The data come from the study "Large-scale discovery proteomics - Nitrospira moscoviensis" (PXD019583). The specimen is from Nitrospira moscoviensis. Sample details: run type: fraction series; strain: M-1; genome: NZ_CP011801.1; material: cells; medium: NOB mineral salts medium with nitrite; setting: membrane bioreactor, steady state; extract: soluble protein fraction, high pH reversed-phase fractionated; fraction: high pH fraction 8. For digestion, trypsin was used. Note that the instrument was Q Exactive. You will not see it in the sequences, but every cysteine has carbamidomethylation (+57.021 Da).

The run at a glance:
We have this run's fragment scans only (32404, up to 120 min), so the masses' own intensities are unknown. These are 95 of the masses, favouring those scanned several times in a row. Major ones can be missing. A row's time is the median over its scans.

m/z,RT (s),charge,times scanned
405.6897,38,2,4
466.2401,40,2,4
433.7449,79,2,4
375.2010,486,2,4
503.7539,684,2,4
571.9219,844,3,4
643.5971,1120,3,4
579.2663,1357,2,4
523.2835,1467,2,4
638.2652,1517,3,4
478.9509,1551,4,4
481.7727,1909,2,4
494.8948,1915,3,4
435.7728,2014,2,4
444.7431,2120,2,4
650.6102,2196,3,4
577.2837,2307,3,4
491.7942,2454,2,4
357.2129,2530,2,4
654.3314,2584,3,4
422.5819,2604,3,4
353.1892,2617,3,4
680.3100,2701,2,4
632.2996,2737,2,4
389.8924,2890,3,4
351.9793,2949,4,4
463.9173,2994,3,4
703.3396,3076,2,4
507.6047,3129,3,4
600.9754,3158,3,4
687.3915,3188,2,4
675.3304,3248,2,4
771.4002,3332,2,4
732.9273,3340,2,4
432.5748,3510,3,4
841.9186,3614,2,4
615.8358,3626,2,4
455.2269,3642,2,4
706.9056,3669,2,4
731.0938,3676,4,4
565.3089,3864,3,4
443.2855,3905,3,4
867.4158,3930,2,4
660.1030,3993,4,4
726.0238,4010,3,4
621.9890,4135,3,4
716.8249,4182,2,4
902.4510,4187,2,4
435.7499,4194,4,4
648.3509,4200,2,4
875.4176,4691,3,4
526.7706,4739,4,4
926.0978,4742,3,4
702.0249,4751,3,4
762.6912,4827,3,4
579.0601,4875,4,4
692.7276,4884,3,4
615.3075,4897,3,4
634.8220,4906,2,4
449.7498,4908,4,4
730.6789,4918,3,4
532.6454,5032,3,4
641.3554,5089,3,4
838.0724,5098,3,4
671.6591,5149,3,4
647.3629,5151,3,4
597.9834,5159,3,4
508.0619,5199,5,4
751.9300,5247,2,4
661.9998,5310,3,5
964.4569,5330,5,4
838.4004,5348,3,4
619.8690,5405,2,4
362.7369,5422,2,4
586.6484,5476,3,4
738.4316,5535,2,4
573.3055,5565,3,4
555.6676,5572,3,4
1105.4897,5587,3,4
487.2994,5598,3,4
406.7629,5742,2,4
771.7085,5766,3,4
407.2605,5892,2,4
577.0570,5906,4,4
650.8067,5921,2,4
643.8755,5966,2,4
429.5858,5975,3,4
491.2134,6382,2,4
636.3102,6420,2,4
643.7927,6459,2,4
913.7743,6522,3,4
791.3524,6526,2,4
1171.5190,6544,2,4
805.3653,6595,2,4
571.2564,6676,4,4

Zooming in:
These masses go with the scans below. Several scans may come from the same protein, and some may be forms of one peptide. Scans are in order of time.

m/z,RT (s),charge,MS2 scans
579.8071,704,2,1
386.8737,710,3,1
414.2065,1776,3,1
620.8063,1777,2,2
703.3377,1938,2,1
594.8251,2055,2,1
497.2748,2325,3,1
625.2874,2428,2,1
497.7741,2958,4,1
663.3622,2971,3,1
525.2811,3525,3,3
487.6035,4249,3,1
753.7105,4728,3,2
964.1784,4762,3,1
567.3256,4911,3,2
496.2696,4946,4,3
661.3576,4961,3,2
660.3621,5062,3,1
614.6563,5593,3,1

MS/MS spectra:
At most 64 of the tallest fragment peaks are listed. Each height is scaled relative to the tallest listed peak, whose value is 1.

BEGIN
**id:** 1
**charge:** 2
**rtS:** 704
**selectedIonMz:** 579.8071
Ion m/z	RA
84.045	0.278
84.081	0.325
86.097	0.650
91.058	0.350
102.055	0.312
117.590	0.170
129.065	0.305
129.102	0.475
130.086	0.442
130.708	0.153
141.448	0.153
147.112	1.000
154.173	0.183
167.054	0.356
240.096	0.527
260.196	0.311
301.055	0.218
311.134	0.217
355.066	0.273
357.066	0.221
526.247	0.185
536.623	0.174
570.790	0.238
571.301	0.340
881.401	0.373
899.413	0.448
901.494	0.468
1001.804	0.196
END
Best match: EQAGVREEIK
Probability: 90%
Protein: Uncharacterized protein (NITMOv2_1108, A0A0K2G9K5)
Peak annotations: 84.045 E-H2O immonium, 84.081 K-NH3 immonium, 86.097 L/I immonium, 102.055 a1, 129.065 internal AG, 129.102 y1-H2O, 130.086 y1-NH3, 147.112 y1, 240.096 b2-H2O, 260.196 y2, 311.134 b3-H2O, 571.301 parent-NH3²⁺, 881.401 b8-H2O, 899.413 b8, 901.494 y8

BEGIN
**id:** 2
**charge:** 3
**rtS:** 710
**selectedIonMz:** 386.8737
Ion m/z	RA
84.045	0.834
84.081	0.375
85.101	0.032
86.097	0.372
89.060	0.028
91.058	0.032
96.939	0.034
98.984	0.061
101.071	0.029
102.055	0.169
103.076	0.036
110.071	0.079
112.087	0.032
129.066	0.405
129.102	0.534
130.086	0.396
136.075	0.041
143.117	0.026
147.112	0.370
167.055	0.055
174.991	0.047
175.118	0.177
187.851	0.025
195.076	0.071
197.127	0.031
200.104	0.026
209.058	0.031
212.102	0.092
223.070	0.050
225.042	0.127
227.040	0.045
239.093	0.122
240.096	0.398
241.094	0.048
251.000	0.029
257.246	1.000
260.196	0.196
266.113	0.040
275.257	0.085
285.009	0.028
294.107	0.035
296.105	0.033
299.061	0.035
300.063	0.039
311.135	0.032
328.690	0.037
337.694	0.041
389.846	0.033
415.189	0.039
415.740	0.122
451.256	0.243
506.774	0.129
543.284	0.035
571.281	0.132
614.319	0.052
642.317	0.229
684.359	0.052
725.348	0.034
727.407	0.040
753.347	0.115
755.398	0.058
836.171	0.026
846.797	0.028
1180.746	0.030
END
Best match: EQAGVREEIK
Probability: 99%
Protein: Uncharacterized protein (NITMOv2_1108, A0A0K2G9K5)
Peak annotations: 84.045 E-H2O immonium, 84.081 K-NH3 immonium, 86.097 L/I immonium, 101.071 Q immonium, 102.055 a1, 112.087 R-NH3 immonium, 129.102 y1-H2O, 130.086 y1-NH3, 147.112 y1, 240.096 b2-H2O, 260.196 y2, 311.135 b3-H2O, 328.690 y5-H2O²⁺, 337.694 y5²⁺, 415.189 internal REE, 415.740 y7²⁺, 451.256 y8²⁺, 506.774 y9-NH3²⁺, 753.347 b7-NH3

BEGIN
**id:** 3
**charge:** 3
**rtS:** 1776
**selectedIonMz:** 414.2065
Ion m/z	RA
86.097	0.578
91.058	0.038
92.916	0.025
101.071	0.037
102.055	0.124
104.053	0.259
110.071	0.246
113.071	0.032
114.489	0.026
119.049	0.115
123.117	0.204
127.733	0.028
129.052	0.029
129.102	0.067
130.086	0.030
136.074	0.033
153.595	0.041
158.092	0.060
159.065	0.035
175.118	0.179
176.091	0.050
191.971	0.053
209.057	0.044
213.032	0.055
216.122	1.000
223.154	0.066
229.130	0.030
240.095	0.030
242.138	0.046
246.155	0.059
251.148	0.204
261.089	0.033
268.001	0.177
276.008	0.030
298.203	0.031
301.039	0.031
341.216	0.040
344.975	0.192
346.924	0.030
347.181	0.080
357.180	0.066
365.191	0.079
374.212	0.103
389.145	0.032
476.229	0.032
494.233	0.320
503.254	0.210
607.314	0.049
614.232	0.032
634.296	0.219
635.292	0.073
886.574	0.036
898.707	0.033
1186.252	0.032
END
Best match: HLNELMEQAR
Probability: 99%
Protein: DUF948 domain-containing protein (NITMOv2_3431, A0A0K2GFT8)
Peak annotations: 86.097 L/I immonium, 101.071 Q immonium, 102.055 E immonium, 104.053 M immonium, 110.071 H immonium, 158.092 y1-NH3, 175.118 y1, 223.154 a2, 229.130 y2-NH3, 246.155 y2, 251.148 b2, 261.089 internal ME, 347.181 b3-H2O, 365.191 b3, 374.212 y3, 389.145 internal MEQ, 494.233 b4, 503.254 y4, 607.314 b5, 634.296 y5

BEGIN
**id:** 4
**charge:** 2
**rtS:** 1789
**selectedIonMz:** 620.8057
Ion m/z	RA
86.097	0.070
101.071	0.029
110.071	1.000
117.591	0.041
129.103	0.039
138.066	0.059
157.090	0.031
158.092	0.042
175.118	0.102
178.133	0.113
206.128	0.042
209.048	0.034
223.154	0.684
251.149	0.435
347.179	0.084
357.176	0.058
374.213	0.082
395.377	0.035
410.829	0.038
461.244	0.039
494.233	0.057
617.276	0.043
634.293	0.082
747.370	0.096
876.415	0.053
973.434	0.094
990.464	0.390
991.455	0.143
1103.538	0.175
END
The same neutral mass as scan 3, in a different charge state and at about the same time. Shared peaks include that scan's b2, b4, y1, y3 and y5.
Best match: HLNELMEQAR
Probability: 99%
Protein: DUF948 domain-containing protein (NITMOv2_3431, A0A0K2GFT8)
Peak annotations: 86.097 L/I immonium, 101.071 Q immonium, 110.071 H immonium, 158.092 y1-NH3, 175.118 y1, 223.154 a2, 251.149 b2, 347.179 b3-H2O, 357.176 internal LNE, 374.213 y3, 494.233 b4, 617.276 y5-NH3, 634.293 y5, 747.370 y6, 876.415 y7, 973.434 y8-NH3, 990.464 y8, 1103.538 y9

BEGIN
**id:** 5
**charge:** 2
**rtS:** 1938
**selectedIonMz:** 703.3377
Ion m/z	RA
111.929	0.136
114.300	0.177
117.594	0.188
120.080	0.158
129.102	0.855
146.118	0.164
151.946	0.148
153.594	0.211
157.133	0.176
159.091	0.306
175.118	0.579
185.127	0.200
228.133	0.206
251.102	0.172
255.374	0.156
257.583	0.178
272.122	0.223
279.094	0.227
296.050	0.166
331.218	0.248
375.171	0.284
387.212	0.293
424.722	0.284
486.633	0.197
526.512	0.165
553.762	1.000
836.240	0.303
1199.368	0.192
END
Best match: IADEEGMLSERR
Probability: 90%
Protein: Uncharacterized protein (NITMOv2_1108, A0A0K2G9K5)
Peak annotations: 157.133 a2, 175.118 y1, 185.127 b2, 331.218 y2, 424.722 y7²⁺, 553.762 y9²⁺

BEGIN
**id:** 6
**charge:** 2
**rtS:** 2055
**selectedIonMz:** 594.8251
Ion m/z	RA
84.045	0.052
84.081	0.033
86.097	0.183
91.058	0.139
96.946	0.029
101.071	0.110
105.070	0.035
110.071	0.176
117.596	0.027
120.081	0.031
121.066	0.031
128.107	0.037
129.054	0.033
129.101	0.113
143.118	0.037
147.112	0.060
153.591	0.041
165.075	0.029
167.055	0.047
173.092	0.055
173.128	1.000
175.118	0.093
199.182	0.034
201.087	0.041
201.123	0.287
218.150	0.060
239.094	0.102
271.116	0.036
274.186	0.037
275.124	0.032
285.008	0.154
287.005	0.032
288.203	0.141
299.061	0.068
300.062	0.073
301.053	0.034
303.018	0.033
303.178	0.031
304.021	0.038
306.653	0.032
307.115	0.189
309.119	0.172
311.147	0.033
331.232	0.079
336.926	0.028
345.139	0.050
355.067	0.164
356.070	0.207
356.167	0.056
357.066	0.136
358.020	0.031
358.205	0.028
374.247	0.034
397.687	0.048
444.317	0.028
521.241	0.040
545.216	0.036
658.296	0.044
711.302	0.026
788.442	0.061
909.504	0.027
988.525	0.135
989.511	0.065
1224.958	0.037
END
Best match: TVAESEQLLAK
Probability: 99%
Protein: DUF948 domain-containing protein (NITMOv2_3431, A0A0K2GFT8)
Peak annotations: 84.045 E-H2O immonium, 84.081 K-NH3 immonium, 86.097 L/I immonium, 101.071 Q immonium, 129.101 y1-H2O, 147.112 y1, 173.128 a2, 201.123 b2, 218.150 y2, 331.232 y3, 345.139 internal SEQ, 444.317 y4, 788.442 y7, 988.525 y9

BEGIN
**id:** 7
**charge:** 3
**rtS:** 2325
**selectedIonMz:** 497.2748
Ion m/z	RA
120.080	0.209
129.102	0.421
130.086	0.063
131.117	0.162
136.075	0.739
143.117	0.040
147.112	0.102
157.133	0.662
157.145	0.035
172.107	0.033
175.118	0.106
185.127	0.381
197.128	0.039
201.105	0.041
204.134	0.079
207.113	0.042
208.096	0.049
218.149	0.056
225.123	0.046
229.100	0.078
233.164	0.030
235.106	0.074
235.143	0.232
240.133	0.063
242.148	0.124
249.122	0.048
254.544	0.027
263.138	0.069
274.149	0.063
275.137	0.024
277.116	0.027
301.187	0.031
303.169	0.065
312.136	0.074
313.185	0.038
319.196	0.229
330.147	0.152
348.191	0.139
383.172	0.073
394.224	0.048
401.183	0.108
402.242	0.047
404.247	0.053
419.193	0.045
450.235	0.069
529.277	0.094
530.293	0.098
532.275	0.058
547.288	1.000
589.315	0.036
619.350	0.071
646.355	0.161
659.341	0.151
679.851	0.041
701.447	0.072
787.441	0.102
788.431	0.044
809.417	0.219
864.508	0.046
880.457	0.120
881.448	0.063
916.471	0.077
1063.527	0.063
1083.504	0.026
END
Best match: LQALFEKEQAGVR at M+1
Probability: 90%
Protein: Uncharacterized protein (NITMOv2_1108, A0A0K2G9K5)
Peak annotations: 120.080 F immonium, 175.118 y1, 225.123 b2-NH3, 242.148 b2, 313.185 b3, 394.224 y7²⁺, 402.242 y4, 450.235 y8-NH3²⁺, 530.293 y5, 532.275 y9²⁺, 659.341 y6, 679.851 y12-NH3²⁺, 787.441 y7, 916.471 y8

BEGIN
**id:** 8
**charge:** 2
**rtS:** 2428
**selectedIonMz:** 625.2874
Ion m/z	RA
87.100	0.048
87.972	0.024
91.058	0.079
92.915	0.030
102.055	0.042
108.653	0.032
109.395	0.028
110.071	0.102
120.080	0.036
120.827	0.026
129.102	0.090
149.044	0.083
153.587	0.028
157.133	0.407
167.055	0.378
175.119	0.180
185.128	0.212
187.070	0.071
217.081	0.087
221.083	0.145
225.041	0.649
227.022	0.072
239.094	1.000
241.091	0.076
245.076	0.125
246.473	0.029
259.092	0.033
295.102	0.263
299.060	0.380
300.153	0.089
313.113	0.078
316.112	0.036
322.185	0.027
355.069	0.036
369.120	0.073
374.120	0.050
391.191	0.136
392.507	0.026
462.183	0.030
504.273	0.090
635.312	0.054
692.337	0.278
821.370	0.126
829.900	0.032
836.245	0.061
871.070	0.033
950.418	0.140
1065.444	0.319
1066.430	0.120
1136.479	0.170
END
Best match: IADEEGMLSER
Probability: 99%
Protein: Uncharacterized protein (NITMOv2_1108, A0A0K2G9K5)
Peak annotations: 102.055 E immonium, 157.133 a2, 175.119 y1, 185.128 b2, 300.153 b3, 316.112 internal ADE, 374.120 internal DEE, 391.191 y3, 504.273 y4, 635.312 y5, 692.337 y6, 821.370 y7, 950.418 y8, 1065.444 y9, 1136.479 y10

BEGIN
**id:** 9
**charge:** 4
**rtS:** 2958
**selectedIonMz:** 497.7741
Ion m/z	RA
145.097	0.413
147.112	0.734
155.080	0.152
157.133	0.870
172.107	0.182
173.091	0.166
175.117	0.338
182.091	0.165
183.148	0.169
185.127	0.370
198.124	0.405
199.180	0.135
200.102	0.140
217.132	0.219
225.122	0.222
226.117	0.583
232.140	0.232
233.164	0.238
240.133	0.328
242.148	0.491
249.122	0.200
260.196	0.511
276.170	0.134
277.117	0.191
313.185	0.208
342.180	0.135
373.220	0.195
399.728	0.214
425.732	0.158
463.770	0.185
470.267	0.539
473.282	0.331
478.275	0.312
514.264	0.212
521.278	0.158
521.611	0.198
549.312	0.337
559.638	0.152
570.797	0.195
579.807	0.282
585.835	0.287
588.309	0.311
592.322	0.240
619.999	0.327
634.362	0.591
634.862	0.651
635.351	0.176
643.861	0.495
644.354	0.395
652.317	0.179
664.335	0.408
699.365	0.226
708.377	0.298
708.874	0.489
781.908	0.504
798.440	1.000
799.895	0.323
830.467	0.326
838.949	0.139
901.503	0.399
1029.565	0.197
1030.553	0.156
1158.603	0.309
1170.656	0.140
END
Compared with scan 1, the neutral mass is about 829.47 Da heavier. The peaks in common include scan 1's y1, y2 and y8.
Best match: LQALFEKEQAGVREEIK
Probability: 99%
Protein: Uncharacterized protein (NITMOv2_1108, A0A0K2G9K5)
Peak annotations: 147.112 y1, 225.122 b2-NH3, 242.148 b2, 260.196 y2, 313.185 b3, 521.611 y13³⁺, 570.797 b10-H2O²⁺, 579.807 b10²⁺, 643.861 y11²⁺, 699.365 y12-H2O²⁺, 708.377 y12²⁺, 708.874 y12²⁺ 13C, 781.908 y13²⁺, 830.467 b7, 901.503 y8, 1029.565 y9, 1158.603 b10

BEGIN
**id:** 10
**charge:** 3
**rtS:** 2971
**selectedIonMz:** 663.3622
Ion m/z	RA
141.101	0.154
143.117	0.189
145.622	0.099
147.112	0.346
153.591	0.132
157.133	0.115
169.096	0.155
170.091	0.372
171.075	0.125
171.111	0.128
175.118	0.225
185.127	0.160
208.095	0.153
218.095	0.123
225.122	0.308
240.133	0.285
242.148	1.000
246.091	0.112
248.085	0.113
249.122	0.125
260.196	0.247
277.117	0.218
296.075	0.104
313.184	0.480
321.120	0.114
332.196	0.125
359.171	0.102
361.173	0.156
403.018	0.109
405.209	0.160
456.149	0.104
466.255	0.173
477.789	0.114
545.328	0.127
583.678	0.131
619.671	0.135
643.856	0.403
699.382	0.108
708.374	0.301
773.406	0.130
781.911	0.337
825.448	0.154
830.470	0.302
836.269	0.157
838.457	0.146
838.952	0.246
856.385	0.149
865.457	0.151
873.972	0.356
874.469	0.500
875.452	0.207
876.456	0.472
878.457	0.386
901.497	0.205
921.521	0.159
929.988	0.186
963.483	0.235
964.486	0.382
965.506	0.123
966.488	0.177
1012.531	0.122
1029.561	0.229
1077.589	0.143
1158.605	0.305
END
Same neutral mass as scan 9, in a different charge state and at about the same time. Shared peaks include that scan's b10, y1, y2, y8, y9, y11²⁺, y12²⁺ and y13²⁺.
Best match: LQALFEKEQAGVREEIK
Probability: 99%
Protein: Uncharacterized protein (NITMOv2_1108, A0A0K2G9K5)
Peak annotations: 147.112 y1, 225.122 b2-NH3, 242.148 b2, 260.196 y2, 313.184 b3, 332.196 internal ALF, 405.209 internal FEK, 643.856 y11²⁺, 708.374 y12²⁺, 773.406 y13-NH3²⁺, 781.911 y13²⁺, 830.470 b7, 838.457 y14²⁺, 838.952 y14²⁺ 13C, 865.457 y15-NH3²⁺, 873.972 y15²⁺, 874.469 y15²⁺ 13C, 901.497 y8, 1012.531 y9-NH3, 1029.561 y9, 1158.605 b10

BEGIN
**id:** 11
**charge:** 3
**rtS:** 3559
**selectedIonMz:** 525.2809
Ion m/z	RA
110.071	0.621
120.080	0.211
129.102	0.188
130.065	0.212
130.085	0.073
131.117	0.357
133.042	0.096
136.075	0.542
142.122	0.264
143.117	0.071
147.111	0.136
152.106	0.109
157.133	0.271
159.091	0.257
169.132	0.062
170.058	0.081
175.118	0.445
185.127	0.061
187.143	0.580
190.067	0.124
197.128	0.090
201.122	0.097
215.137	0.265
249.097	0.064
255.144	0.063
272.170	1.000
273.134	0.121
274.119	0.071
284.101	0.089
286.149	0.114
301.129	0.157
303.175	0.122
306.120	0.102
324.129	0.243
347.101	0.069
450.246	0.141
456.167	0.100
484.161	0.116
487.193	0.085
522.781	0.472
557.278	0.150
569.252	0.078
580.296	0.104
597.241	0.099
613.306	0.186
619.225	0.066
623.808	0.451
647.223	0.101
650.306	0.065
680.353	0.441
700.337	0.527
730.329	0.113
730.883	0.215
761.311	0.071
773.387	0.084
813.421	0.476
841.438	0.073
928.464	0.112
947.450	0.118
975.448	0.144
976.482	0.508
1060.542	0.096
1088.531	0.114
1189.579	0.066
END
Best match: LTISDVSGPFREPR
Probability: 99%
Protein: Uncharacterized protein (NITMOv2_1108, A0A0K2G9K5)
Peak annotations: 120.080 F immonium, 175.118 y1, 187.143 a2, 197.128 b2-H2O, 215.137 b2, 255.144 y2-NH3, 272.170 y2, 522.781 y9²⁺, 580.296 y10²⁺, 623.808 y11²⁺, 680.353 y12²⁺, 730.883 y13²⁺, 841.438 y7-NH3, 928.464 y8-NH3
Further peaks fit a co-eluting peptide: LCGEHYLSYFQR (3+), giving 274.119 b2, 303.175 y2, 450.246 y3, 597.241 b5, 613.306 y4, 700.337 y5, 813.421 y6, 976.482 y7

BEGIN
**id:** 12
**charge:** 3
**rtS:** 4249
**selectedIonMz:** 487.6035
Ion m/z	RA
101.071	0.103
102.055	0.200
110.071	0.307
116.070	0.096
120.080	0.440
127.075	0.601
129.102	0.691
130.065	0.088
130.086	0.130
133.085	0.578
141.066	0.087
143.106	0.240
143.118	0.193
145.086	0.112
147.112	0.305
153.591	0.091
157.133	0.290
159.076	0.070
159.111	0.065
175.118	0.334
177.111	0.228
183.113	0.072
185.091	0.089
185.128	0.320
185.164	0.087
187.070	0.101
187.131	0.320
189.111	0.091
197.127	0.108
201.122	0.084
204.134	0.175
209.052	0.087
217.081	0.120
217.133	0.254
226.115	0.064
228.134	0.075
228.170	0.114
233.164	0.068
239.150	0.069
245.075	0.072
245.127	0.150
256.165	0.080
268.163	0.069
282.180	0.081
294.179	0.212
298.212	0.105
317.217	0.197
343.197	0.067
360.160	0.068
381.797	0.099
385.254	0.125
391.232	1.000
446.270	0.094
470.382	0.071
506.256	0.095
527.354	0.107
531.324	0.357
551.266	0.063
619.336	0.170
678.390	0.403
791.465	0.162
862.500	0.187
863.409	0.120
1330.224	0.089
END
Best match: VKVSIADELDPFK
Probability: 99%
Protein: Uncharacterized protein (NITMOv2_1108, A0A0K2G9K5)
Peak annotations: 102.055 E immonium, 120.080 F immonium, 129.102 y1-H2O, 130.086 y1-NH3, 147.112 y1, 228.170 b2, 294.179 y2, 391.232 y3, 506.256 y4, 527.354 b5, 619.336 y5, 863.409 y7

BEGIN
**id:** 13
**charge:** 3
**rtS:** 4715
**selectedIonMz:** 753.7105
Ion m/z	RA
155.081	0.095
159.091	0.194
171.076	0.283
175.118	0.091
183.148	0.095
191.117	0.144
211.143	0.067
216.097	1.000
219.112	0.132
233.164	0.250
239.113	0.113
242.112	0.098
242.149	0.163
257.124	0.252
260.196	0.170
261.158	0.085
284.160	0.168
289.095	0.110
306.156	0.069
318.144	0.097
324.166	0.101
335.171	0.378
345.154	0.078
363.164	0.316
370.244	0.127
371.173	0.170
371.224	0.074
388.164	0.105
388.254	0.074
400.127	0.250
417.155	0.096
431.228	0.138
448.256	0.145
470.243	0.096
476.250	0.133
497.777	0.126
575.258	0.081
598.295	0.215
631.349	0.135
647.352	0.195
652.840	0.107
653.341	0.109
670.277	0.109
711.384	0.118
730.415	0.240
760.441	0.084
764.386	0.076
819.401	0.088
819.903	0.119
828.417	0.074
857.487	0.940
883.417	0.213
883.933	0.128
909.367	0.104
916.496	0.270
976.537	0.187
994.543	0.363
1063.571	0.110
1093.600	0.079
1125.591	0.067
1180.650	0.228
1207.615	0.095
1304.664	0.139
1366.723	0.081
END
Best match: SGAFLQQCWSVHPLCVQIK at M+1
Probability: 99%
Protein: Uncharacterized protein (NITMOv2_0582, A0A0K2G7T6)
Peak annotations: 159.091 W immonium, 183.148 internal PL-CO, 191.117 internal AF-CO, 211.143 internal PL, 216.097 b3, 219.112 internal AF, 233.164 internal FL-CO, 242.149 internal LQ, 257.124 internal QQ, 260.196 y2, 261.158 internal FL, 289.095 internal QC, 306.156 internal SVH-H2O, 324.166 internal SVH, 335.171 a4, 345.154 b4-H2O, 363.164 b4, 370.244 y3-H2O, 371.173 internal PLC, 371.224 y3-NH3, 388.164 internal CVQ, 388.254 y3, 417.155 internal QQC, 448.256 a5, 470.243 internal PLCV, 476.250 b5, 497.777 y8²⁺, 598.295 internal PLCVQ, 647.352 y5, 711.384 internal PLCVQI, 760.441 y6, 819.401 y13-NH3²⁺, 819.903 y13-NH3²⁺ 13C, 857.487 y7, 883.417 y14-NH3²⁺, 994.543 y8, 1180.650 y10, 1366.723 y11

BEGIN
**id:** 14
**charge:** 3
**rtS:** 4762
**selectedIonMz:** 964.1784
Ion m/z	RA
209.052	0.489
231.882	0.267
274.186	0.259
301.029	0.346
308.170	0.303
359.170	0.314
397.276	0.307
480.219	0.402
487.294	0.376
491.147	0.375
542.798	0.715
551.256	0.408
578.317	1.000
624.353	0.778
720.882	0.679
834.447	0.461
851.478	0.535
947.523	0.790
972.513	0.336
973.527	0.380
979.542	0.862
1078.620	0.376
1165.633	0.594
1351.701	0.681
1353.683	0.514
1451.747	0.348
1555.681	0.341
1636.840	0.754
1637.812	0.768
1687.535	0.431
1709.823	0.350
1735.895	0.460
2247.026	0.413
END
Best match: GGVEHAAVLLHAVGEVGESVQQVHNVVR
Probability: 99%
Protein: DUF948 domain-containing protein (NITMOv2_3431, A0A0K2GFT8)
Peak annotations: 274.186 y2, 308.170 internal HAV, 480.219 b5, 487.294 y4, 542.798 b11²⁺, 551.256 b6, 578.317 b12²⁺, 624.353 y5, 720.882 b15²⁺, 834.447 b9, 851.478 y7, 947.523 b10, 972.513 y18²⁺, 979.542 y8, 1078.620 y9, 1165.633 y10, 1351.701 y12, 1636.840 y15, 1735.895 y16

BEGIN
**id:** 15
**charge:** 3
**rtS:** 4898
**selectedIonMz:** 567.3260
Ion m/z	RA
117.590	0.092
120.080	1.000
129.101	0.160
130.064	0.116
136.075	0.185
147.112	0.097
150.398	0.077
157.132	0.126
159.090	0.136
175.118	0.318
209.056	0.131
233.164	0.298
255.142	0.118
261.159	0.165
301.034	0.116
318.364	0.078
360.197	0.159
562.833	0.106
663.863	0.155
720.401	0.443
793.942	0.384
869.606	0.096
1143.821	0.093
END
Best match: IFLSDRPVWLIGAGR
Probability: 90%
Protein: Right handed beta helix domain-containing protein (NITMOv2_0314, A0A0K2G816)
Peak annotations: 120.080 F immonium, 159.090 W immonium, 175.118 y1, 233.164 a2, 261.159 b2, 360.197 y4, 562.833 y10²⁺, 663.863 y12²⁺, 720.401 y13²⁺, 793.942 y14²⁺

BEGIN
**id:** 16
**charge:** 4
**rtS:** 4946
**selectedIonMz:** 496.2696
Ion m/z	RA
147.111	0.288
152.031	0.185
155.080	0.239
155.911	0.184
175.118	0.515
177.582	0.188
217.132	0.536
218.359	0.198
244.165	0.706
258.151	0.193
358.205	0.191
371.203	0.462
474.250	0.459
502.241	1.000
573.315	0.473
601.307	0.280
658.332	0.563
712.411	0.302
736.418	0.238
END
Best match: RDVMVGPFTGPLAHLFPK
Probability: 90%
Protein: Uncharacterized protein (NITMOv2_1108, A0A0K2G9K5)
Peak annotations: 147.111 y1, 155.080 internal GP, 244.165 y2, 371.203 b3, 474.250 a4, 502.241 b4, 573.315 a5, 601.307 b5, 658.332 b6, 712.411 y6

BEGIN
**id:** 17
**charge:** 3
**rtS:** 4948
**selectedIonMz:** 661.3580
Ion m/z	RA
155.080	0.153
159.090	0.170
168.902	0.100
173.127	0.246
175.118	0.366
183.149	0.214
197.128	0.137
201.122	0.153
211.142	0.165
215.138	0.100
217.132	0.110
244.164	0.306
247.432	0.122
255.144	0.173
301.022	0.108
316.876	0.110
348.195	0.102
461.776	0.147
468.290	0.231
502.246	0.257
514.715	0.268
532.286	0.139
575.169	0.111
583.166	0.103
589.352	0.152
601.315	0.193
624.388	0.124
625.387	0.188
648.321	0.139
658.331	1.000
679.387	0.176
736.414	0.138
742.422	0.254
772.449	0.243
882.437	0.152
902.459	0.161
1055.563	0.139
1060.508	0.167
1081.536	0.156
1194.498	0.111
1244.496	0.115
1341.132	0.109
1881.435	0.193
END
The same neutral mass as scan 16, in a different charge state and at about the same time. Recurring here: scan 16's b4, b5, b6 and y2.
Best match: RDVMVGPFTGPLAHLFPK
Probability: 90%
Protein: Uncharacterized protein (NITMOv2_1108, A0A0K2G9K5)
Peak annotations: 244.164 y2, 348.195 y6-NH3²⁺, 461.776 y8²⁺, 502.246 b4, 601.315 b5, 658.331 b6, 679.387 internal PLAHLF, 902.459 b8, 1060.508 b10

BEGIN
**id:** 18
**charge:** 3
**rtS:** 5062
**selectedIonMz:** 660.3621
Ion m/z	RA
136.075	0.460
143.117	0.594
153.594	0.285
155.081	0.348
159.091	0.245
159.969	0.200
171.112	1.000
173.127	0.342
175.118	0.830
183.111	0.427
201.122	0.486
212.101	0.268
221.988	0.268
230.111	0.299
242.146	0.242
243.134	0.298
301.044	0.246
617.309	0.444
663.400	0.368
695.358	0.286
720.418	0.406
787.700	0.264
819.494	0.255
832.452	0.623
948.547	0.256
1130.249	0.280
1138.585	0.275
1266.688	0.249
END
Best match: none found

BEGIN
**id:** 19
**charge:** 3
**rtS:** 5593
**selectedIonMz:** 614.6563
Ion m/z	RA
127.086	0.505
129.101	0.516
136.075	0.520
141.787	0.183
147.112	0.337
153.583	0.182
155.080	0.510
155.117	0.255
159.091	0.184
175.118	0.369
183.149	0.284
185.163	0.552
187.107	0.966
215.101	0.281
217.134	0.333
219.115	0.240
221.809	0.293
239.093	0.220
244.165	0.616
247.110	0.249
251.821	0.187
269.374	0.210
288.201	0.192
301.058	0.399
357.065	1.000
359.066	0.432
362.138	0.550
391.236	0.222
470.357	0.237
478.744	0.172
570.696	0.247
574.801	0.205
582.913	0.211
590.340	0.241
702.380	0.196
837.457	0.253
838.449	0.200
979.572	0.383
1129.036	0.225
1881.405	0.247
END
Against scan 16, this peptide measures about 140.10 Da lighter. Recurring here: that scan's y1 and y2. Shifted by that mass: that scan's b4 to 362.138 (b3 here).
Best match: DVM(ox)VGPFTGPLAHLFPK
Probability: 90%
Protein: Uncharacterized protein (NITMOv2_1108, A0A0K2G9K5)
Peak annotations: 129.101 y1-H2O, 147.112 y1, 187.107 a2, 215.101 b2, 244.165 y2, 362.138 b3, 391.236 y3, 979.572 y9

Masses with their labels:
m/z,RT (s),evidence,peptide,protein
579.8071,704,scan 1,EQAGVREEIK,Uncharacterized protein (A0A0K2G9K5)
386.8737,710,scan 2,EQAGVREEIK,Uncharacterized protein (A0A0K2G9K5)
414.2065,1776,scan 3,HLNELMEQAR,DUF948 domain-containing protein (A0A0K2GFT8)
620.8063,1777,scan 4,HLNELMEQAR,DUF948 domain-containing protein (A0A0K2GFT8)
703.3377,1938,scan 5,IADEEGMLSERR,Uncharacterized protein (A0A0K2G9K5)
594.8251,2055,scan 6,TVAESEQLLAK,DUF948 domain-containing protein (A0A0K2GFT8)
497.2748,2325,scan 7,LQALFEKEQAGVR at M+1,Uncharacterized protein (A0A0K2G9K5)
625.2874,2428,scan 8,IADEEGMLSER,Uncharacterized protein (A0A0K2G9K5)
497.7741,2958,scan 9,LQALFEKEQAGVREEIK,Uncharacterized protein (A0A0K2G9K5)
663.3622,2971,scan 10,LQALFEKEQAGVREEIK,Uncharacterized protein (A0A0K2G9K5)
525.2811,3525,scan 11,LTISDVSGPFREPR,Uncharacterized protein (A0A0K2G9K5)
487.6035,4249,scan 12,VKVSIADELDPFK,Uncharacterized protein (A0A0K2G9K5)
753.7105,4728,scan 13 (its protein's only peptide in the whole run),SGAFLQQCWSVHPLCVQIK at M+1,Uncharacterized protein (A0A0K2G7T6) (rests on one peptide)
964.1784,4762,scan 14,GGVEHAAVLLHAVGEVGESVQQVHNVVR,DUF948 domain-containing protein (A0A0K2GFT8)
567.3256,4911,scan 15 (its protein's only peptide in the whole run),IFLSDRPVWLIGAGR,Right handed beta helix domain-containing protein (A0A0K2G816) (rests on one peptide)
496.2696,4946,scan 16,RDVMVGPFTGPLAHLFPK,Uncharacterized protein (A0A0K2G9K5)
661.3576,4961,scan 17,RDVMVGPFTGPLAHLFPK,Uncharacterized protein (A0A0K2G9K5)
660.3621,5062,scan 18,unknown,-
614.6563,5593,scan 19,DVM(ox)VGPFTGPLAHLFPK,Uncharacterized protein (A0A0K2G9K5)

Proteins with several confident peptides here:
- Scans 1, 2, 5, 7, 8, 9, 10, 11, 12, 16, 17 and 19: 9 peptides of Uncharacterized protein (NITMOv2_1108, A0A0K2G9K5). These scans cover residues 8-21, 44-56 and 88-133 of its 138 residues.
- Scans 3, 4, 6 and 14: 3 peptides of DUF948 domain-containing protein (NITMOv2_3431, A0A0K2GFT8). These scans cover residues 32-42 and 60-97 of its 135 residues.